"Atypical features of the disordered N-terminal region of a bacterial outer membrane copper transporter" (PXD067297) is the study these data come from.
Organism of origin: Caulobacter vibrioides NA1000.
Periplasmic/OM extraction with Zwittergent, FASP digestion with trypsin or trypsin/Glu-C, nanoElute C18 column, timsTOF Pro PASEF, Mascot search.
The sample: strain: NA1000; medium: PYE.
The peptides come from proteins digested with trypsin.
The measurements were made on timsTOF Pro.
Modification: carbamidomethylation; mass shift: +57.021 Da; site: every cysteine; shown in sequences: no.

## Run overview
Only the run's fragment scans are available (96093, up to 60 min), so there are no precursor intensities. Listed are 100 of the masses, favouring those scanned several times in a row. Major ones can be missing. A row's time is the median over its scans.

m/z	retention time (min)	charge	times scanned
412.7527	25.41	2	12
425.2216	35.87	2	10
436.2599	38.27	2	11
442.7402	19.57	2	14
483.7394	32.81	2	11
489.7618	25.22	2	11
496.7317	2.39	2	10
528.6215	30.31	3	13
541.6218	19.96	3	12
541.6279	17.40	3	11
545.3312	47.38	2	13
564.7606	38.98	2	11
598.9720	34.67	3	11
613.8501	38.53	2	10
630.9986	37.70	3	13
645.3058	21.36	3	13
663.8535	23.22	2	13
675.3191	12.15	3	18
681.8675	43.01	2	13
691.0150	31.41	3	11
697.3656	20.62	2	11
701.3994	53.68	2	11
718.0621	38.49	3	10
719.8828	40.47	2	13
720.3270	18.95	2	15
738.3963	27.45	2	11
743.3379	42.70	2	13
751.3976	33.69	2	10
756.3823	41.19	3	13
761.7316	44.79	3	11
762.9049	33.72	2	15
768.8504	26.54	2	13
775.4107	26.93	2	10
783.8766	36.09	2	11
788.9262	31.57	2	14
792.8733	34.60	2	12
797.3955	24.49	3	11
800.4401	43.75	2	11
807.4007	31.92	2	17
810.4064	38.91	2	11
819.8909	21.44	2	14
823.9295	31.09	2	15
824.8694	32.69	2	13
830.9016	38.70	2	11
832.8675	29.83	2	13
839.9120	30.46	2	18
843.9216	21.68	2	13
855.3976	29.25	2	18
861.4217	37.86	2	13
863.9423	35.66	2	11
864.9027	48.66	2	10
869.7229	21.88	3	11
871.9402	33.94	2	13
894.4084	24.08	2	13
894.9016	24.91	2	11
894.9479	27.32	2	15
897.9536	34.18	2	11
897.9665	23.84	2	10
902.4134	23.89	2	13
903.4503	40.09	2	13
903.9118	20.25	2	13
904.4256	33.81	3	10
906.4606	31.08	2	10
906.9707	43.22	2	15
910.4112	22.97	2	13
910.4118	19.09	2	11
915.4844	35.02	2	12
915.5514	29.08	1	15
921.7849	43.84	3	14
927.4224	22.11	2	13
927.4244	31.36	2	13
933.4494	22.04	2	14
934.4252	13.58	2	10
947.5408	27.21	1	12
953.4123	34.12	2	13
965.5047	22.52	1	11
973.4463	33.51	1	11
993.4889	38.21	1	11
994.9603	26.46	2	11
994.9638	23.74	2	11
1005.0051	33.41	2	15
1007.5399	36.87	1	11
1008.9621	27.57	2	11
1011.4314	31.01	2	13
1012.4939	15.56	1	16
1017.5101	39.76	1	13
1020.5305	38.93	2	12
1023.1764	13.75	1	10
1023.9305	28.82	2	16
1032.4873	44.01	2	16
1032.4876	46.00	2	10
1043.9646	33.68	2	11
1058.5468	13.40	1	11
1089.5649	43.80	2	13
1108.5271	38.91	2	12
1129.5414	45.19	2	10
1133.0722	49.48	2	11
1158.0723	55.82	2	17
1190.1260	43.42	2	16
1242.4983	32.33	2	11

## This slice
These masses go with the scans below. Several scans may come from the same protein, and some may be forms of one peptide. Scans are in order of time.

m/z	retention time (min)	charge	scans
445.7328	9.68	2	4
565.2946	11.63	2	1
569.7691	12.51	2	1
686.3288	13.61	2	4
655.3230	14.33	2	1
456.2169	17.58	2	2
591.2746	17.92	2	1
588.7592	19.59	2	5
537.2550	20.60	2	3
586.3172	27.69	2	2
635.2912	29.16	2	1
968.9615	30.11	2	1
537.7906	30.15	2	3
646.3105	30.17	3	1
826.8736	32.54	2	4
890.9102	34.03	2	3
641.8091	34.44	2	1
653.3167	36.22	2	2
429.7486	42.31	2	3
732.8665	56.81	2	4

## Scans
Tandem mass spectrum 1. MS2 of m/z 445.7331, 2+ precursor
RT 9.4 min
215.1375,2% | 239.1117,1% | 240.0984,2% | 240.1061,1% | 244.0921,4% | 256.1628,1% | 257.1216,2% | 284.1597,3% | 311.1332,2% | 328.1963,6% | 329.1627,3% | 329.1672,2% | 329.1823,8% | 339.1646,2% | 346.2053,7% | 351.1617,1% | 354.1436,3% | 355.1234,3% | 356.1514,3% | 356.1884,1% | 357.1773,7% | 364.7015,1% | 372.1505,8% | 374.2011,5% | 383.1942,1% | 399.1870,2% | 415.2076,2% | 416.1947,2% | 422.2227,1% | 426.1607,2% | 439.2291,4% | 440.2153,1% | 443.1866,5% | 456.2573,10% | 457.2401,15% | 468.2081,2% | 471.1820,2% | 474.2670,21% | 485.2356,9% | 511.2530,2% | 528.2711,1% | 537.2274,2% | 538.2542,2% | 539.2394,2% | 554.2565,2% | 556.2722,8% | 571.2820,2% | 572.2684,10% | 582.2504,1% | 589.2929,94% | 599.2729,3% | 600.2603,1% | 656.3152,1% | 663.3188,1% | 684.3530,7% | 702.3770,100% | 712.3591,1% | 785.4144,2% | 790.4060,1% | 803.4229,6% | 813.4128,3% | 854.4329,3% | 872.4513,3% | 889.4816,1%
Best candidate: STLDQQAK
Match confidence: very high
Protein: Cytochrome c1 (CCNA_00507, A0A0H3C704)
Assignments:
ion	m/z
y3	346.2053
y4	474.2670
y5	589.2929
y6	702.3770
y7	803.4229
y3-H2O	328.1963
y3-NH3	329.1823
y4-H2O	456.2573
y4-NH3	457.2401
y5-H2O	571.2820
y5-NH3	572.2684
y7-H2O	785.4144
b3-H2O	284.1597
b4-H2O	399.1870
int(TL)	215.1375
int(DQ)	244.0921
int(QQ)	257.1216
int(LDQ)	357.1773
int(DQQ)	372.1505
int(DQQA)	443.1866
int(LDQQ)	485.2356

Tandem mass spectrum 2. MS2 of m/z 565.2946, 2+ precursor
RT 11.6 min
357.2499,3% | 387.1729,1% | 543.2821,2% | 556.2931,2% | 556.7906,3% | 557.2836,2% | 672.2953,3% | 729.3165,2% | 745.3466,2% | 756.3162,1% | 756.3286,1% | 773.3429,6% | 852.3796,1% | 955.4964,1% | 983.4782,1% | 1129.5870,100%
Best candidate: RGEEEATPIK
Match confidence: high
Protein: Protein-export membrane protein SecF (secF, A0A0H3C9F6)
Assignments:
ion	m/z
y3	357.2499
b6	672.2953
b7	773.3429
b7²⁺	387.1729
b9	983.4782
b7-NH3	756.3162
b8-H2O	852.3796
a7	745.3466
prec-H2O²⁺	556.2931
prec	1129.5870
prec-H2O²⁺ iso1	556.7906

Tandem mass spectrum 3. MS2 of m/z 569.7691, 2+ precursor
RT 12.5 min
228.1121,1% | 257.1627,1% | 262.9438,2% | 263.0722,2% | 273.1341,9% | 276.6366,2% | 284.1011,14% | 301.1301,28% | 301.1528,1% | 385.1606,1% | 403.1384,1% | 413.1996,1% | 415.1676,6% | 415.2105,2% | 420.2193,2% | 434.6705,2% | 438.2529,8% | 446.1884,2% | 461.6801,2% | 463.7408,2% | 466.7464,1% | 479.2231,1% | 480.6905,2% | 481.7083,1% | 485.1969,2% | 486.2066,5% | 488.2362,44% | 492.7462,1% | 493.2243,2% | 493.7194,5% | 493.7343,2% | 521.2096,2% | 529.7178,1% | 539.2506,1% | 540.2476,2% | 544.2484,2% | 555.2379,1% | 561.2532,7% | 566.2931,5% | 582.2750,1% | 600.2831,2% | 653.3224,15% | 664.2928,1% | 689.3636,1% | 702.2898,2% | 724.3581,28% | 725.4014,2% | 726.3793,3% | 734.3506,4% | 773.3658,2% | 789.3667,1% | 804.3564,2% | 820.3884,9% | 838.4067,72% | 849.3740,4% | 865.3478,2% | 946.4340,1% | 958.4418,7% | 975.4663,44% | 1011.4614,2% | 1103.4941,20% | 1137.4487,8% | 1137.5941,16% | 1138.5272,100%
Best candidate: YHNASEYVR
Match confidence: very high
Protein: Antitoxin ParD4 (parD4, Q9A458)
Assignments:
ion	m/z
y4	566.2931
y5	653.3224
y6	724.3581
y7	838.4067
y8	975.4663
y8²⁺	488.2362
b2	301.1301
b3	415.1676
b4	486.2066
b6	702.2898
b7	865.3478
y2-NH3	257.1627
y3-NH3	420.2193
y7-H2O	820.3884
y8-NH3	958.4418
b5-H2O	555.2379
a2	273.1341
prec-NH3²⁺	561.2532
prec	1138.5272

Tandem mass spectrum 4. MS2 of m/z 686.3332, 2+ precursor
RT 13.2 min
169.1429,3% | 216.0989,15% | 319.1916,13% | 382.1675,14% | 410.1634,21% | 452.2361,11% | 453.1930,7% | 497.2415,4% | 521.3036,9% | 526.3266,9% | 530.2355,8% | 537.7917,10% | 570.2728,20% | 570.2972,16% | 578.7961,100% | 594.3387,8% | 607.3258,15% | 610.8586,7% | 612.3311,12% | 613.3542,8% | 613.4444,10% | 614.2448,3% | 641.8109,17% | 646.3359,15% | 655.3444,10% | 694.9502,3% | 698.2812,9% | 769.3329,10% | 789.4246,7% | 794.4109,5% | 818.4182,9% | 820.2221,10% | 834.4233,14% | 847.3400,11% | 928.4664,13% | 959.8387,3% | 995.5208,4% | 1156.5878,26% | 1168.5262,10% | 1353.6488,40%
Best candidate: no reliable match

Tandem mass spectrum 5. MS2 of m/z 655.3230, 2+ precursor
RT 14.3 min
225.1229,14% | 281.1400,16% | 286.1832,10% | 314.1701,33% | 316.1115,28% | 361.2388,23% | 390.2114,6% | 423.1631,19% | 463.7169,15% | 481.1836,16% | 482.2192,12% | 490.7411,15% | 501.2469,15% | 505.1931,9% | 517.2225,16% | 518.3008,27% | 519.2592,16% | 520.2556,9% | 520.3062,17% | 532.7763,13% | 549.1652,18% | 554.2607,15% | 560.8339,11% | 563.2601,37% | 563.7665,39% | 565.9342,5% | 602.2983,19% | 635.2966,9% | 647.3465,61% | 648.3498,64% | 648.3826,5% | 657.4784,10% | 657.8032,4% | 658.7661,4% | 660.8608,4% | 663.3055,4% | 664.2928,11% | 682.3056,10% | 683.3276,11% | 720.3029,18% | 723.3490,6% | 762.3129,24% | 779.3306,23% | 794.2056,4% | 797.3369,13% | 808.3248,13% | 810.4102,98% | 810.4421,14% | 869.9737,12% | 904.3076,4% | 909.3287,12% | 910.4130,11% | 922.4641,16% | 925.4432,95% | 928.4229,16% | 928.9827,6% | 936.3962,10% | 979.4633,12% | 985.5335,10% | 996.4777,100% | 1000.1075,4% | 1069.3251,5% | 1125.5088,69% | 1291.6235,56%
Best candidate: ALEADYETGGRK
Match confidence: very high
Protein: Alkaline phosphatase (CCNA_02545, A0A0H3CCE1)
Assignments:
ion	m/z
y5	518.3008
y6	647.3465
y7	810.4102
y8	925.4432
y9	996.4777
y10	1125.5088
y10²⁺	563.2601
b3	314.1701
b6	663.3055
y2-NH3	286.1832
y9-NH3	979.4633
y10-H2O²⁺	554.2607
b5-H2O	482.2192
int(EAD)	316.1115
y10²⁺ iso1	563.7665

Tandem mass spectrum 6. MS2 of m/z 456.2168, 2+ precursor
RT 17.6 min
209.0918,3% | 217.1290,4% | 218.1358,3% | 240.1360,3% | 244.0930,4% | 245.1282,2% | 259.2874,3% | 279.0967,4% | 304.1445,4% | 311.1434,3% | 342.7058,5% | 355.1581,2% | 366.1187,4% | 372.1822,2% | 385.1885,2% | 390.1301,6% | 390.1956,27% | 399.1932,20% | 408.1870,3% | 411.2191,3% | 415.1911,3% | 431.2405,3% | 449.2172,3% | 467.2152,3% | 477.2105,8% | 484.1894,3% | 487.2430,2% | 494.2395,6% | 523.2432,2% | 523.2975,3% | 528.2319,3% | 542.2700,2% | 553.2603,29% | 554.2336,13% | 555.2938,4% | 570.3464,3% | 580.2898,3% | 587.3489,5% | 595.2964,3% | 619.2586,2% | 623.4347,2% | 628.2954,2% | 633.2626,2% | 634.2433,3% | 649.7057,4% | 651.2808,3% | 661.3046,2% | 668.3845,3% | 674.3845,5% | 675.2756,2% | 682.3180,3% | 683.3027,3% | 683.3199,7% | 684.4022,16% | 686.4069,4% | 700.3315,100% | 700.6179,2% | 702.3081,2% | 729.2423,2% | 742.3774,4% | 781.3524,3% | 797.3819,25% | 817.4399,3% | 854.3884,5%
Best candidate: GGPFYNEK
Match confidence: very high
Protein: Cytochrome c1 (CCNA_00507, A0A0H3C704)
Assignments:
ion	m/z
y3	390.1956
y4	553.2603
y5	700.3315
y6	797.3819
y6²⁺	399.1932
y7	854.3884
y3-H2O	372.1822
y5-H2O	682.3180
y5-NH3	683.3027
b6-NH3	619.2586
int(NE)	244.0930
int(PF)	245.1282
int(PFY)	408.1870

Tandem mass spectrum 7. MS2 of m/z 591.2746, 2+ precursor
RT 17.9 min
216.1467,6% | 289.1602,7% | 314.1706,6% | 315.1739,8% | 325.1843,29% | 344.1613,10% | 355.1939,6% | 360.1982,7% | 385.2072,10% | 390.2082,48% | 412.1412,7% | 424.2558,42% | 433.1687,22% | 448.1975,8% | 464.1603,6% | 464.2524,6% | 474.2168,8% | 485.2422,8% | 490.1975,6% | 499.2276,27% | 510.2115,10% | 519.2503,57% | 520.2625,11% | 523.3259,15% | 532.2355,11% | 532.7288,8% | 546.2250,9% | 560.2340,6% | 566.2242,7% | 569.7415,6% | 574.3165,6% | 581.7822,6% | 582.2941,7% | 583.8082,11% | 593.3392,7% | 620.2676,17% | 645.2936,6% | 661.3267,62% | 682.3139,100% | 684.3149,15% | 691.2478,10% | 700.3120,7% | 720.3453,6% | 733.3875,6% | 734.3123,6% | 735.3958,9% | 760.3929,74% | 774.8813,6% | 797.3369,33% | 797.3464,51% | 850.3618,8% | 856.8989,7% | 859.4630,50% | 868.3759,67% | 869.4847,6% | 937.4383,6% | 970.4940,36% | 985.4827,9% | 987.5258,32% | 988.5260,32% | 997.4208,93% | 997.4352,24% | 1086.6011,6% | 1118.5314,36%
Compared with scan 5, this peptide measures about 128.10 Da lighter. Recurring here: scan 5's b3. Shifted by that mass: that scan's y5 to 390.2082 (y4 here), y6 to 519.2503 (y5 here), y7 to 682.3139 (y6 here), y8 to 797.3464 (y7 here), y9 to 868.3759 (y8 here).
Best candidate: ALEADYETGGR
Match confidence: very high
Protein: Alkaline phosphatase (CCNA_02545, A0A0H3CCE1)
Assignments:
ion	m/z
y3	289.1602
y4	390.2082
y5	519.2503
y6	682.3139
y7	797.3464
y8	868.3759
y9	997.4208
b3	314.1706
b4	385.2072
y8-H2O	850.3618

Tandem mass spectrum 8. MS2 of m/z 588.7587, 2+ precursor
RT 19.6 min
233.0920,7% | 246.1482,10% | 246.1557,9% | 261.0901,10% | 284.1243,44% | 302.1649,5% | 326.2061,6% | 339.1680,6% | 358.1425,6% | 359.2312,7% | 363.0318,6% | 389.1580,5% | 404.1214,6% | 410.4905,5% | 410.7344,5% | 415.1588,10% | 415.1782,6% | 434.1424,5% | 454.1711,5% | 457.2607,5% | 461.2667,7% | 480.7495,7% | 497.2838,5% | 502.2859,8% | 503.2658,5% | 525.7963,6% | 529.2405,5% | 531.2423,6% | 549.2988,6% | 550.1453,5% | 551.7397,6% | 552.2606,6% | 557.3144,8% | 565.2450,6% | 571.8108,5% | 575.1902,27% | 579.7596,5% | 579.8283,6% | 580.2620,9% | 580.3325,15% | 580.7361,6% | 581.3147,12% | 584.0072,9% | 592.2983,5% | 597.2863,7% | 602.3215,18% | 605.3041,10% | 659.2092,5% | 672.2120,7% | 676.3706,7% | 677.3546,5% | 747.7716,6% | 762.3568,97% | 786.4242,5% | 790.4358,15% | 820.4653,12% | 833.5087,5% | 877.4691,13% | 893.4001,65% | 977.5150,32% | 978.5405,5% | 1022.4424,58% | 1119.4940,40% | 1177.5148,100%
Best candidate: GPEMCDQIAR
Match confidence: very high
Protein: Alkaline phosphatase (CCNA_02545, A0A0H3CCE1)
Assignments:
ion	m/z
y2	246.1557
y5	602.3215
y6	762.3568
y7	893.4001
y8	1022.4424
y9	1119.4940
b3	284.1243
b4	415.1588
b5	575.1902
y9-NH3²⁺	551.7397
b6-H2O	672.2120
prec-H2O²⁺	579.7596
int(EM)	261.0901
int(PEM)	358.1425
int(CDQ)	404.1214

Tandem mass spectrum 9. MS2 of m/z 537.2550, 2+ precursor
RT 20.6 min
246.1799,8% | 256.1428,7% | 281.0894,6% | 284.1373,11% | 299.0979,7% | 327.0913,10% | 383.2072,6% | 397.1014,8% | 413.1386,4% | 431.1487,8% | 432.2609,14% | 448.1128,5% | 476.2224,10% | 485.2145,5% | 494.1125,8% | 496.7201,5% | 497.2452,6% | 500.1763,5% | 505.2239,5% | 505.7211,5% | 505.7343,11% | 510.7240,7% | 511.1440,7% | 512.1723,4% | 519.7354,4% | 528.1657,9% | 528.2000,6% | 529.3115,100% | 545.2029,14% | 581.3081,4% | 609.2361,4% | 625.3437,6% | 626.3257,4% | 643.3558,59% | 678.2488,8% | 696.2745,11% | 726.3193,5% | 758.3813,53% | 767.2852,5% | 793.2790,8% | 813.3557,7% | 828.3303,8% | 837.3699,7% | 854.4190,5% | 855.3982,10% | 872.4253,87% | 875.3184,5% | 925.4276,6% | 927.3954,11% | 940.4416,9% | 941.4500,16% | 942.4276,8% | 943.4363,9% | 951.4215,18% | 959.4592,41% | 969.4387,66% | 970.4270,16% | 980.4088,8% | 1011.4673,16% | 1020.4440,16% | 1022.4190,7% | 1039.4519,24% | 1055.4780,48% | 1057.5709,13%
Best candidate: NSNDNPWVK
Match confidence: very high
Protein: Cytochrome c1 (CCNA_00507, A0A0H3C704)
Assignments:
ion	m/z
y2	246.1799
y3	432.2609
y4	529.3115
y5	643.3558
y6	758.3813
y7	872.4253
y8	959.4592
b4	431.1487
b7	828.3303
b8	927.3954
y5-NH3	626.3257
y7-H2O	854.4190
y7-NH3	855.3982
y8-H2O	941.4500
y8-NH3	942.4276
b3-NH3	299.0979
b4-H2O	413.1386
b5-NH3	528.1657
int(PW-CO)	256.1428
int(PW)	284.1373
int(PWV)	383.2072
y8-NH3 iso1	943.4363

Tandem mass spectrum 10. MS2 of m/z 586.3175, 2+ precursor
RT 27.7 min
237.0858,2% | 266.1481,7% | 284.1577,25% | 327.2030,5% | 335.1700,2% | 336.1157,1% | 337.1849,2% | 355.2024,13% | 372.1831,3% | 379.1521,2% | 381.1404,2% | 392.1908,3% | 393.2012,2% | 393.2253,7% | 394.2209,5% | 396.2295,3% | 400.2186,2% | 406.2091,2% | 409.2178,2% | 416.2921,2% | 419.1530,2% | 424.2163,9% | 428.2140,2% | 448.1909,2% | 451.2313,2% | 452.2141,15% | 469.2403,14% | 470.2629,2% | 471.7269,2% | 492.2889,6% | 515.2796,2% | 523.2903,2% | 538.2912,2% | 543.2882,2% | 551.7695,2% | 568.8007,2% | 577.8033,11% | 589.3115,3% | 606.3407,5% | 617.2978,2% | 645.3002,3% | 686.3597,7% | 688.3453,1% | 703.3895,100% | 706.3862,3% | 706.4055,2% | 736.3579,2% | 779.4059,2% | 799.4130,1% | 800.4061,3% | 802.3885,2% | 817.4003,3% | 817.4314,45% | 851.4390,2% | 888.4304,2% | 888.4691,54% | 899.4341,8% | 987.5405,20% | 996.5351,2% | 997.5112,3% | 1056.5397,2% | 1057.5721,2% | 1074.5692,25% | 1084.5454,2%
Best candidate: unknown

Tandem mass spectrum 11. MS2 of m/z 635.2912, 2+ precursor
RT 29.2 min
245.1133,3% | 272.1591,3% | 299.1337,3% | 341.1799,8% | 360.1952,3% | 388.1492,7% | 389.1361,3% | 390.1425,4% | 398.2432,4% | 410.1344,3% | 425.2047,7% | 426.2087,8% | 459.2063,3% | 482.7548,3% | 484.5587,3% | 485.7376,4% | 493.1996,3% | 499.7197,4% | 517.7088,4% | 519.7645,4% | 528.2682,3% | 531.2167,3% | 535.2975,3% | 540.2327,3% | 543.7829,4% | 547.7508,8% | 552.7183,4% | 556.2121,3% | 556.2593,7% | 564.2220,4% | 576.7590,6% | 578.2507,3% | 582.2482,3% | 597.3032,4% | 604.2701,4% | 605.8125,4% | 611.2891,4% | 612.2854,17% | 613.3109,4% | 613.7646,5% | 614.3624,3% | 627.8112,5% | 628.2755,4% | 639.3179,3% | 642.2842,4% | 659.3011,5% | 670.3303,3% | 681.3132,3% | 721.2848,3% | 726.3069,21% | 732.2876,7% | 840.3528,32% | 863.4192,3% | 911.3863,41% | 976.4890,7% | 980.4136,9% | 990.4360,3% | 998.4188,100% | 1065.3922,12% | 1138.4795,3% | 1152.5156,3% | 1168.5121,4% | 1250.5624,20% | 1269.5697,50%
Best candidate: TGISANDWYDK
Match confidence: very high
Protein: Alkaline phosphatase (CCNA_02545, A0A0H3CCE1)
Assignments:
ion	m/z
y3	425.2047
y4	611.2891
y5	726.3069
y6	840.3528
y7	911.3863
y8	998.4188
y8²⁺	499.7197
y9²⁺	556.2593
y10	1168.5121
b3	272.1591
b7	659.3011
y2-NH3	245.1133
y8-H2O	980.4136
y9-NH3²⁺	547.7508
b4-H2O	341.1799
b7-NH3	642.2842
b9-H2O	990.4360
prec	1269.5697
int(SAND)	388.1492

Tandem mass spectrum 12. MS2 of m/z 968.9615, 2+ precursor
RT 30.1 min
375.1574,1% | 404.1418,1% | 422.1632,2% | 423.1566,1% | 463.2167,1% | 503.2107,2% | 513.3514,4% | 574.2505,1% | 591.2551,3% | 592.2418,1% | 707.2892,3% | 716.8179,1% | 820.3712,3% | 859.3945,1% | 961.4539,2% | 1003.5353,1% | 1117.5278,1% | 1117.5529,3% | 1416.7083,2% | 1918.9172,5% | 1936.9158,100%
Best candidate: EYEVADIDSETGDPIKR
Match confidence: high
Protein: Cytochrome c1 (CCNA_00507, A0A0H3C704)
Assignments:
ion	m/z
y4	513.3514
y10	1117.5529
y13	1416.7083
b3	422.1632
b6	707.2892
b7	820.3712
b3-H2O	404.1418
b4-H2O	503.2107
b5-H2O	574.2505
prec	1936.9158

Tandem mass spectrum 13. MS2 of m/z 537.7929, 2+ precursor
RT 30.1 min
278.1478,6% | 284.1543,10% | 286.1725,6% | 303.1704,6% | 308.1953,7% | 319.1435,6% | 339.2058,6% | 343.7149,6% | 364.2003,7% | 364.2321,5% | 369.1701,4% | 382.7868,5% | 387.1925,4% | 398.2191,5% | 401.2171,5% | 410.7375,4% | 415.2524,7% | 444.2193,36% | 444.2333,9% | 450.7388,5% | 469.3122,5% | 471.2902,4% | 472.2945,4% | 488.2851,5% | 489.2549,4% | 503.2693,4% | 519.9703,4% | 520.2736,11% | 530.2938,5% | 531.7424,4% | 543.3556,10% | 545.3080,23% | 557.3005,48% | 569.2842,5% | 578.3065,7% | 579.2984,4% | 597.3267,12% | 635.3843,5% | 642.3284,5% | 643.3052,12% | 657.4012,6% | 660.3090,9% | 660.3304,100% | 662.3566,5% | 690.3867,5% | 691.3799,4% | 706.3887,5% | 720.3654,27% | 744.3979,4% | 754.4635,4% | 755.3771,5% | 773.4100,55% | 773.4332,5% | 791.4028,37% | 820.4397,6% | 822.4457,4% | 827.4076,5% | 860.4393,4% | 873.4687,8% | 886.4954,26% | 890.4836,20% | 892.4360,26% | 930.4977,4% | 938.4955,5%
Best candidate: unknown
A peptide near this m/z would explain some peaks: ALTAYLGPDR (2+), giving y4 444.2193, b5 520.2736, y5 557.3005, b7 690.3867, y6 720.3654, y7 791.4028

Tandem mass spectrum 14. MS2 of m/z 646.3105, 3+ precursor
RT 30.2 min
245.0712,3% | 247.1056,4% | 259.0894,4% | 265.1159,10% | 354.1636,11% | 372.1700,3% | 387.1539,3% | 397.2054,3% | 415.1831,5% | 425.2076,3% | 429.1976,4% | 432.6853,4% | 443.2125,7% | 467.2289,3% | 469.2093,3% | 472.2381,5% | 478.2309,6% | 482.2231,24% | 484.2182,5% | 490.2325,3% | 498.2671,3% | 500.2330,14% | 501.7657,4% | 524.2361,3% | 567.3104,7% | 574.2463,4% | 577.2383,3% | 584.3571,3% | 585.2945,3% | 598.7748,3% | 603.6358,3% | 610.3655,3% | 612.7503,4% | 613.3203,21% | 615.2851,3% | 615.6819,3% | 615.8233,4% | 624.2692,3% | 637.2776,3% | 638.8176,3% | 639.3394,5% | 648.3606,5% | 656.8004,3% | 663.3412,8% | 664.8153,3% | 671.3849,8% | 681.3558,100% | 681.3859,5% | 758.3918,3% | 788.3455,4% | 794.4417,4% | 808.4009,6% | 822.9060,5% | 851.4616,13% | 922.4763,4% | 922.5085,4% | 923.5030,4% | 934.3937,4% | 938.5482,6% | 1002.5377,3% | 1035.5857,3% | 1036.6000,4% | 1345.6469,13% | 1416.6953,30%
Best candidate: EYEVADIDSETGDPIKR
Match confidence: moderate
Protein: Cytochrome c1 (CCNA_00507, A0A0H3C704), if the peptide is right
Assignments:
ion	m/z
y9	1002.5377
y9²⁺	501.7657
y11²⁺	615.8233
y12	1345.6469
y13	1416.6953
y14²⁺	758.3918
y15²⁺	822.9060
y5-H2O	610.3655
y12-NH3²⁺	664.8153
b5-H2O	574.2463
a2	265.1159

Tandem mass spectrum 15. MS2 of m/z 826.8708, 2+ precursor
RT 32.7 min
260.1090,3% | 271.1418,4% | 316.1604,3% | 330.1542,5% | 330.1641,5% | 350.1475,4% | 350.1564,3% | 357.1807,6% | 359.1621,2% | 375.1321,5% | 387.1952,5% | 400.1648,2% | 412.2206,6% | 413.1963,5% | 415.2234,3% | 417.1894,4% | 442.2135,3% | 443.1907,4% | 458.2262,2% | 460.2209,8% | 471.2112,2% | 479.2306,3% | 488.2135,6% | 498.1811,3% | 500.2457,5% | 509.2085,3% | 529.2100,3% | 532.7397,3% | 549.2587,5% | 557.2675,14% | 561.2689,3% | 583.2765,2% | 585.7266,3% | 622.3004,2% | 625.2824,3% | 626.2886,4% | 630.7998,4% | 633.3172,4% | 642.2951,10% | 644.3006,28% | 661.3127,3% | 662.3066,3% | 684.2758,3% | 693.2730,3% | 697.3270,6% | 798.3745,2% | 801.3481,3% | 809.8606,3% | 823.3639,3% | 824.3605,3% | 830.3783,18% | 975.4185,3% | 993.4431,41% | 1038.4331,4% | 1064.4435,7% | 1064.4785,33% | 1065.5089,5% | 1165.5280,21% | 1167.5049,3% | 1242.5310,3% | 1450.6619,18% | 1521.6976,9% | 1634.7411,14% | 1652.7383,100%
Best candidate: MAGDLTAYWSGSHEK
Match confidence: very high
Protein: Cytochrome c1 (CCNA_00507, A0A0H3C704)
Assignments:
ion	m/z
y4	500.2457
y5	557.2675
y6	644.3006
y7	830.3783
y8	993.4431
y9	1064.4785
y9²⁺	532.7397
y10	1165.5280
y12²⁺	697.3270
y13	1450.6619
y14	1521.6976
b3	260.1090
b4	375.1321
b5	488.2135
b8	823.3639
y6-H2O	626.2886
y11-H2O²⁺	630.7998
b7-H2O	642.2951
a5	460.2209
prec	1652.7383
int(DLT)	330.1641
int(YW)	350.1475
b8 iso1	824.3605

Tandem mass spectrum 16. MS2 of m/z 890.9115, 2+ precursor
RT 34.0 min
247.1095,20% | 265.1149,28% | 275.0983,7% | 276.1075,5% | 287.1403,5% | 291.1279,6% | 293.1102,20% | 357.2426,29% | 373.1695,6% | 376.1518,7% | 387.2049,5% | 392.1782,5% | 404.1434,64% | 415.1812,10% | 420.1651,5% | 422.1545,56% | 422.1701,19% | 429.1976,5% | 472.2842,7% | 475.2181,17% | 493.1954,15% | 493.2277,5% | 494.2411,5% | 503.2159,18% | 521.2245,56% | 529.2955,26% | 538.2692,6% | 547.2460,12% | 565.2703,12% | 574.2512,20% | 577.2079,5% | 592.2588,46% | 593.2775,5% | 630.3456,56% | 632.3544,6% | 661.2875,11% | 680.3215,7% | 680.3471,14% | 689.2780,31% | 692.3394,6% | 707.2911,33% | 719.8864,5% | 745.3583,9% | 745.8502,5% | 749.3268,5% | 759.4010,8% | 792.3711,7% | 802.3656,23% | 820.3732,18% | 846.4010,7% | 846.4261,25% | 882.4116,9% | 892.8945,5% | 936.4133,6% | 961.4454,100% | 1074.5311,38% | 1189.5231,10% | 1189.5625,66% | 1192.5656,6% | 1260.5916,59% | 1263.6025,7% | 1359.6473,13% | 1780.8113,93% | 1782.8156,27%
Compared with scan 12, the neutral mass is about 156.10 Da lighter. Recurring here: that scan's b3, b6 and b7. Moved by the same mass: that scan's y4 to 357.2426 (y3 here), y10 to 961.4454 (y9 here), y13 to 1260.5916 (y12 here).
Best candidate: EYEVADIDSETGDPIK
Match confidence: very high
Protein: Cytochrome c1 (CCNA_00507, A0A0H3C704)
Assignments:
ion	m/z
y3	357.2426
y4	472.2842
y5	529.2955
y6	630.3456
y7	759.4010
y8	846.4261
y9	961.4454
y10	1074.5311
y11	1189.5625
y12	1260.5916
y13	1359.6473
y13²⁺	680.3471
b2	293.1102
b3	422.1545
b4	521.2245
b5	592.2588
b6	707.2911
b7	820.3732
b2-H2O	275.0983
b3-H2O	404.1434
b4-H2O	503.2159
b5-H2O	574.2512
b6-H2O	689.2780
b7-H2O	802.3656
a2	265.1149
a4	493.2277
prec-NH3²⁺	882.4116
prec	1780.8113
int(YEV)	392.1782
int(EVAD)	415.1812

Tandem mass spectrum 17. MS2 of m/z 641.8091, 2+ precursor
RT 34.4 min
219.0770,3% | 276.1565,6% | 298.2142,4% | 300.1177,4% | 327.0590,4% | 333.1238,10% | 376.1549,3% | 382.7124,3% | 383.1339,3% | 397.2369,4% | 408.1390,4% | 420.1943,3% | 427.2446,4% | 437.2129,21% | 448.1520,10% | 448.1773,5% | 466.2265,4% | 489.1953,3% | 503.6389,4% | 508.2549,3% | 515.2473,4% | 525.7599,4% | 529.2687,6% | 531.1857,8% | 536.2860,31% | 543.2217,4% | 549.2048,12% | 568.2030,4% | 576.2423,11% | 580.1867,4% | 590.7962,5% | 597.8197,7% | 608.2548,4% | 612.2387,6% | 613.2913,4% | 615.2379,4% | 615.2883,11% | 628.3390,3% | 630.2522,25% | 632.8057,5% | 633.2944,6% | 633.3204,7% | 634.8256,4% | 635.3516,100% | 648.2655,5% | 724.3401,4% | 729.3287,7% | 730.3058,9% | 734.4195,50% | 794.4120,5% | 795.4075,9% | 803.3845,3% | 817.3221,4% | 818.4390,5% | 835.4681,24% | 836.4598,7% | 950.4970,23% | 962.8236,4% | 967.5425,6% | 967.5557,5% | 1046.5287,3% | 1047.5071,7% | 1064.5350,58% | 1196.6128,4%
Best candidate: SMNDTVVVFDR
Match confidence: very high
Protein: Protein-export membrane protein SecF (secF, A0A0H3C9F6)
Assignments:
ion	m/z
y3	437.2129
y4	536.2860
y5	635.3516
y6	734.4195
y7	835.4681
y8	950.4970
y9	1064.5350
b2	219.0770
b3	333.1238
b4	448.1520
b5	549.2048
b6	648.2655
y3-NH3	420.1943
y7-NH3	818.4390
y9-H2O	1046.5287
y9-NH3	1047.5071
b5-H2O	531.1857
b6-H2O	630.2522
b7-H2O	729.3287
b7-NH3	730.3058
prec-H2O²⁺	632.8057
prec-NH3²⁺	633.2944
int(VVV)	298.2142

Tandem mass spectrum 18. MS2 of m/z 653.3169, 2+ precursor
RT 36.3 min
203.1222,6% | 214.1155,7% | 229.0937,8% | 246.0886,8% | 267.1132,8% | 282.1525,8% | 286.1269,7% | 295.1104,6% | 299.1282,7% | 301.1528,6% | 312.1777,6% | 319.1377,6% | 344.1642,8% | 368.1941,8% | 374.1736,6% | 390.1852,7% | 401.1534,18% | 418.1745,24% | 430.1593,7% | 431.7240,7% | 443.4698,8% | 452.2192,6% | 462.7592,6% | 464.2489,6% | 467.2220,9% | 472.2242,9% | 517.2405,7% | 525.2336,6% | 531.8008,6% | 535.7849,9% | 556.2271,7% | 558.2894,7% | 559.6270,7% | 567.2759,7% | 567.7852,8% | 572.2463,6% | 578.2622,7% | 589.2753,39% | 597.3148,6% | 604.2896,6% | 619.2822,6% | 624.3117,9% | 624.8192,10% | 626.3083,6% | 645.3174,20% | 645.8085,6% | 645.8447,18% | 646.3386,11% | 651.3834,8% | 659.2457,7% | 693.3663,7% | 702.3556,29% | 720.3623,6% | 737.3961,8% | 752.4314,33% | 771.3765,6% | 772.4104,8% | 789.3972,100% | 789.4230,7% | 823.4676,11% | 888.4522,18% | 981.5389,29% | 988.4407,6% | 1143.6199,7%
Best candidate: ATMNVSLPDAMR
Match confidence: high
Protein: Antitoxin ParD4 (parD4, Q9A458)
Assignments:
ion	m/z
y5	589.2753
y6	702.3556
y7	789.3972
y8	888.4522
y10²⁺	567.2759
b4	418.1745
b5	517.2405
y5-NH3	572.2463
y7-H2O	771.3765
b3-H2O	286.1269
b4-NH3	401.1534

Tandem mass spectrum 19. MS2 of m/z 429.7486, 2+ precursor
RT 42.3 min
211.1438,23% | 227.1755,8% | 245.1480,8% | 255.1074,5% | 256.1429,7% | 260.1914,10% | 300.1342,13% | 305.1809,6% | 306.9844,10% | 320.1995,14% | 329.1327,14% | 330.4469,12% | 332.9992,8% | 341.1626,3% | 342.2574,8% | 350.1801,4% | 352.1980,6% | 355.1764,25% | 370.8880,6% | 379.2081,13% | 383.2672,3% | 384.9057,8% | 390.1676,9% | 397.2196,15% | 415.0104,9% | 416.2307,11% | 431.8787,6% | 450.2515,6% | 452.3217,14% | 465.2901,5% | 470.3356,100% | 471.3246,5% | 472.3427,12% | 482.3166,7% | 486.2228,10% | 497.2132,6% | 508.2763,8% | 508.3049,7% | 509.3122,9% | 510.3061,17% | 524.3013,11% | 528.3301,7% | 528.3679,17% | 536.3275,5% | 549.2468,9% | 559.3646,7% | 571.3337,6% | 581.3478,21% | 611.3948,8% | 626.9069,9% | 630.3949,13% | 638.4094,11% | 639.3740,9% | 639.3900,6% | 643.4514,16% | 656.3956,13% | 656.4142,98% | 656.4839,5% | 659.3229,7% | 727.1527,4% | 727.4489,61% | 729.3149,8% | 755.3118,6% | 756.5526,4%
Best candidate: MAWPLIK
Match confidence: high
Protein: Protein-export membrane protein SecF (secF, A0A0H3C9F6)
Assignments:
ion	m/z
y4	470.3356
y5	656.4142
y6	727.4489
b4	486.2228
y4-H2O	452.3217
y5-NH3	639.3900
y5-NH3²⁺	320.1995
int(AWP)	355.1764
int(WPLI)	510.3061

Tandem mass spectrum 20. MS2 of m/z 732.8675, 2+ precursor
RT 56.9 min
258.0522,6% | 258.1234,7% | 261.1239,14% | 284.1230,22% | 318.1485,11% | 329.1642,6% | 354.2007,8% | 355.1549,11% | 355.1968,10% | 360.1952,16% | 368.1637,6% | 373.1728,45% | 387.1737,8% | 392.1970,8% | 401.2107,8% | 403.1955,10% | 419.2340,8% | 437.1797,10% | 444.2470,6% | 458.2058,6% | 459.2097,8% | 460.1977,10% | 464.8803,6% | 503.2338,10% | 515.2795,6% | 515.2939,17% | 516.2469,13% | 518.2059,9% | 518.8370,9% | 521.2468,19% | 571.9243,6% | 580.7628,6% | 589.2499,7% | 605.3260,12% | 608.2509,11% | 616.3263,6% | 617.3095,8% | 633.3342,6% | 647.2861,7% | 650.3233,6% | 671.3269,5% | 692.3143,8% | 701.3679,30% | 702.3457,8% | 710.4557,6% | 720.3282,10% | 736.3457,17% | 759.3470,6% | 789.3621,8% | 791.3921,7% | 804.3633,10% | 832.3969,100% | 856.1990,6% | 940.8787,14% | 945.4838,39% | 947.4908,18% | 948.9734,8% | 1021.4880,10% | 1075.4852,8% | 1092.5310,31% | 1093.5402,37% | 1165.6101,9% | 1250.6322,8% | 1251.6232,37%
Best candidate: DVSAFLMWAAEPK
Match confidence: very high
Protein: Cytochrome c1 (CCNA_00507, A0A0H3C704)
Assignments:
ion	m/z
y4	444.2470
y5	515.2795
y6	701.3679
y7	832.3969
y8	945.4838
y11	1250.6322
b4	373.1728
b6	633.3342
b9	1021.4880
b10	1092.5310
y3-H2O	355.1968
y11-NH3²⁺	617.3095
b3-H2O	284.1230
b4-H2O	355.1549
int(WAA)	329.1642
int(SAFL)	419.2340
int(WAAE)	458.2058
b10 iso1	1093.5402

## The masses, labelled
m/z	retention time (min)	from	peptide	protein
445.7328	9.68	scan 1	STLDQQAK	Cytochrome c1 (A0A0H3C704)
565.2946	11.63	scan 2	RGEEEATPIK	secF
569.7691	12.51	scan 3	YHNASEYVR	parD4
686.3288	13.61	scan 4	unknown	-
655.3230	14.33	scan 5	ALEADYETGGRK	Alkaline phosphatase (A0A0H3CCE1)
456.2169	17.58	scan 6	GGPFYNEK	Cytochrome c1 (A0A0H3C704)
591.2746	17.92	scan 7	ALEADYETGGR	Alkaline phosphatase (A0A0H3CCE1)
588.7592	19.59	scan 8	GPEMCDQIAR	Alkaline phosphatase (A0A0H3CCE1)
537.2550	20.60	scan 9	NSNDNPWVK	Cytochrome c1 (A0A0H3C704)
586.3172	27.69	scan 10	unknown	-
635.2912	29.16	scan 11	TGISANDWYDK	Alkaline phosphatase (A0A0H3CCE1)
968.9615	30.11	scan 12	EYEVADIDSETGDPIKR	Cytochrome c1 (A0A0H3C704)
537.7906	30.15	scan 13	unknown	-
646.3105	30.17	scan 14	EYEVADIDSETGDPIKR (uncertain)	Cytochrome c1 (A0A0H3C704), if the peptide is right
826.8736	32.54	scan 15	MAGDLTAYWSGSHEK	Cytochrome c1 (A0A0H3C704)
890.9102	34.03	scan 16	EYEVADIDSETGDPIK	Cytochrome c1 (A0A0H3C704)
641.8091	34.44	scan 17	SMNDTVVVFDR	secF
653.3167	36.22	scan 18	ATMNVSLPDAMR	parD4
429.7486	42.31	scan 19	MAWPLIK	secF
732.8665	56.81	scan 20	DVSAFLMWAAEPK	Cytochrome c1 (A0A0H3C704)

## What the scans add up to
- Scans 1, 6, 9, 12, 15, 16 and 20: 7 peptides of Cytochrome c1 (CCNA_00507, A0A0H3C704). These scans cover residues 77-84, 87-95, 100-116, 186-200 and 226-246 of its 281 residues. Scan 14 may belong here too.
- Scans 2, 17 and 19: 3 peptides of Protein-export membrane protein SecF (secF, A0A0H3C9F6). These scans cover residues 5-11, 212-222 and 305-314 of its 321 residues.
- Scans 3 and 18: 2 peptides of Antitoxin ParD4 (parD4, Q9A458). These scans cover residues 15-26 and 38-46 of its 96 residues.
- Scans 5, 7, 8 and 11: 4 peptides of Alkaline phosphatase (CCNA_02545, A0A0H3CCE1). These scans cover residues 87-97, 231-242 and 312-321 of its 557 residues.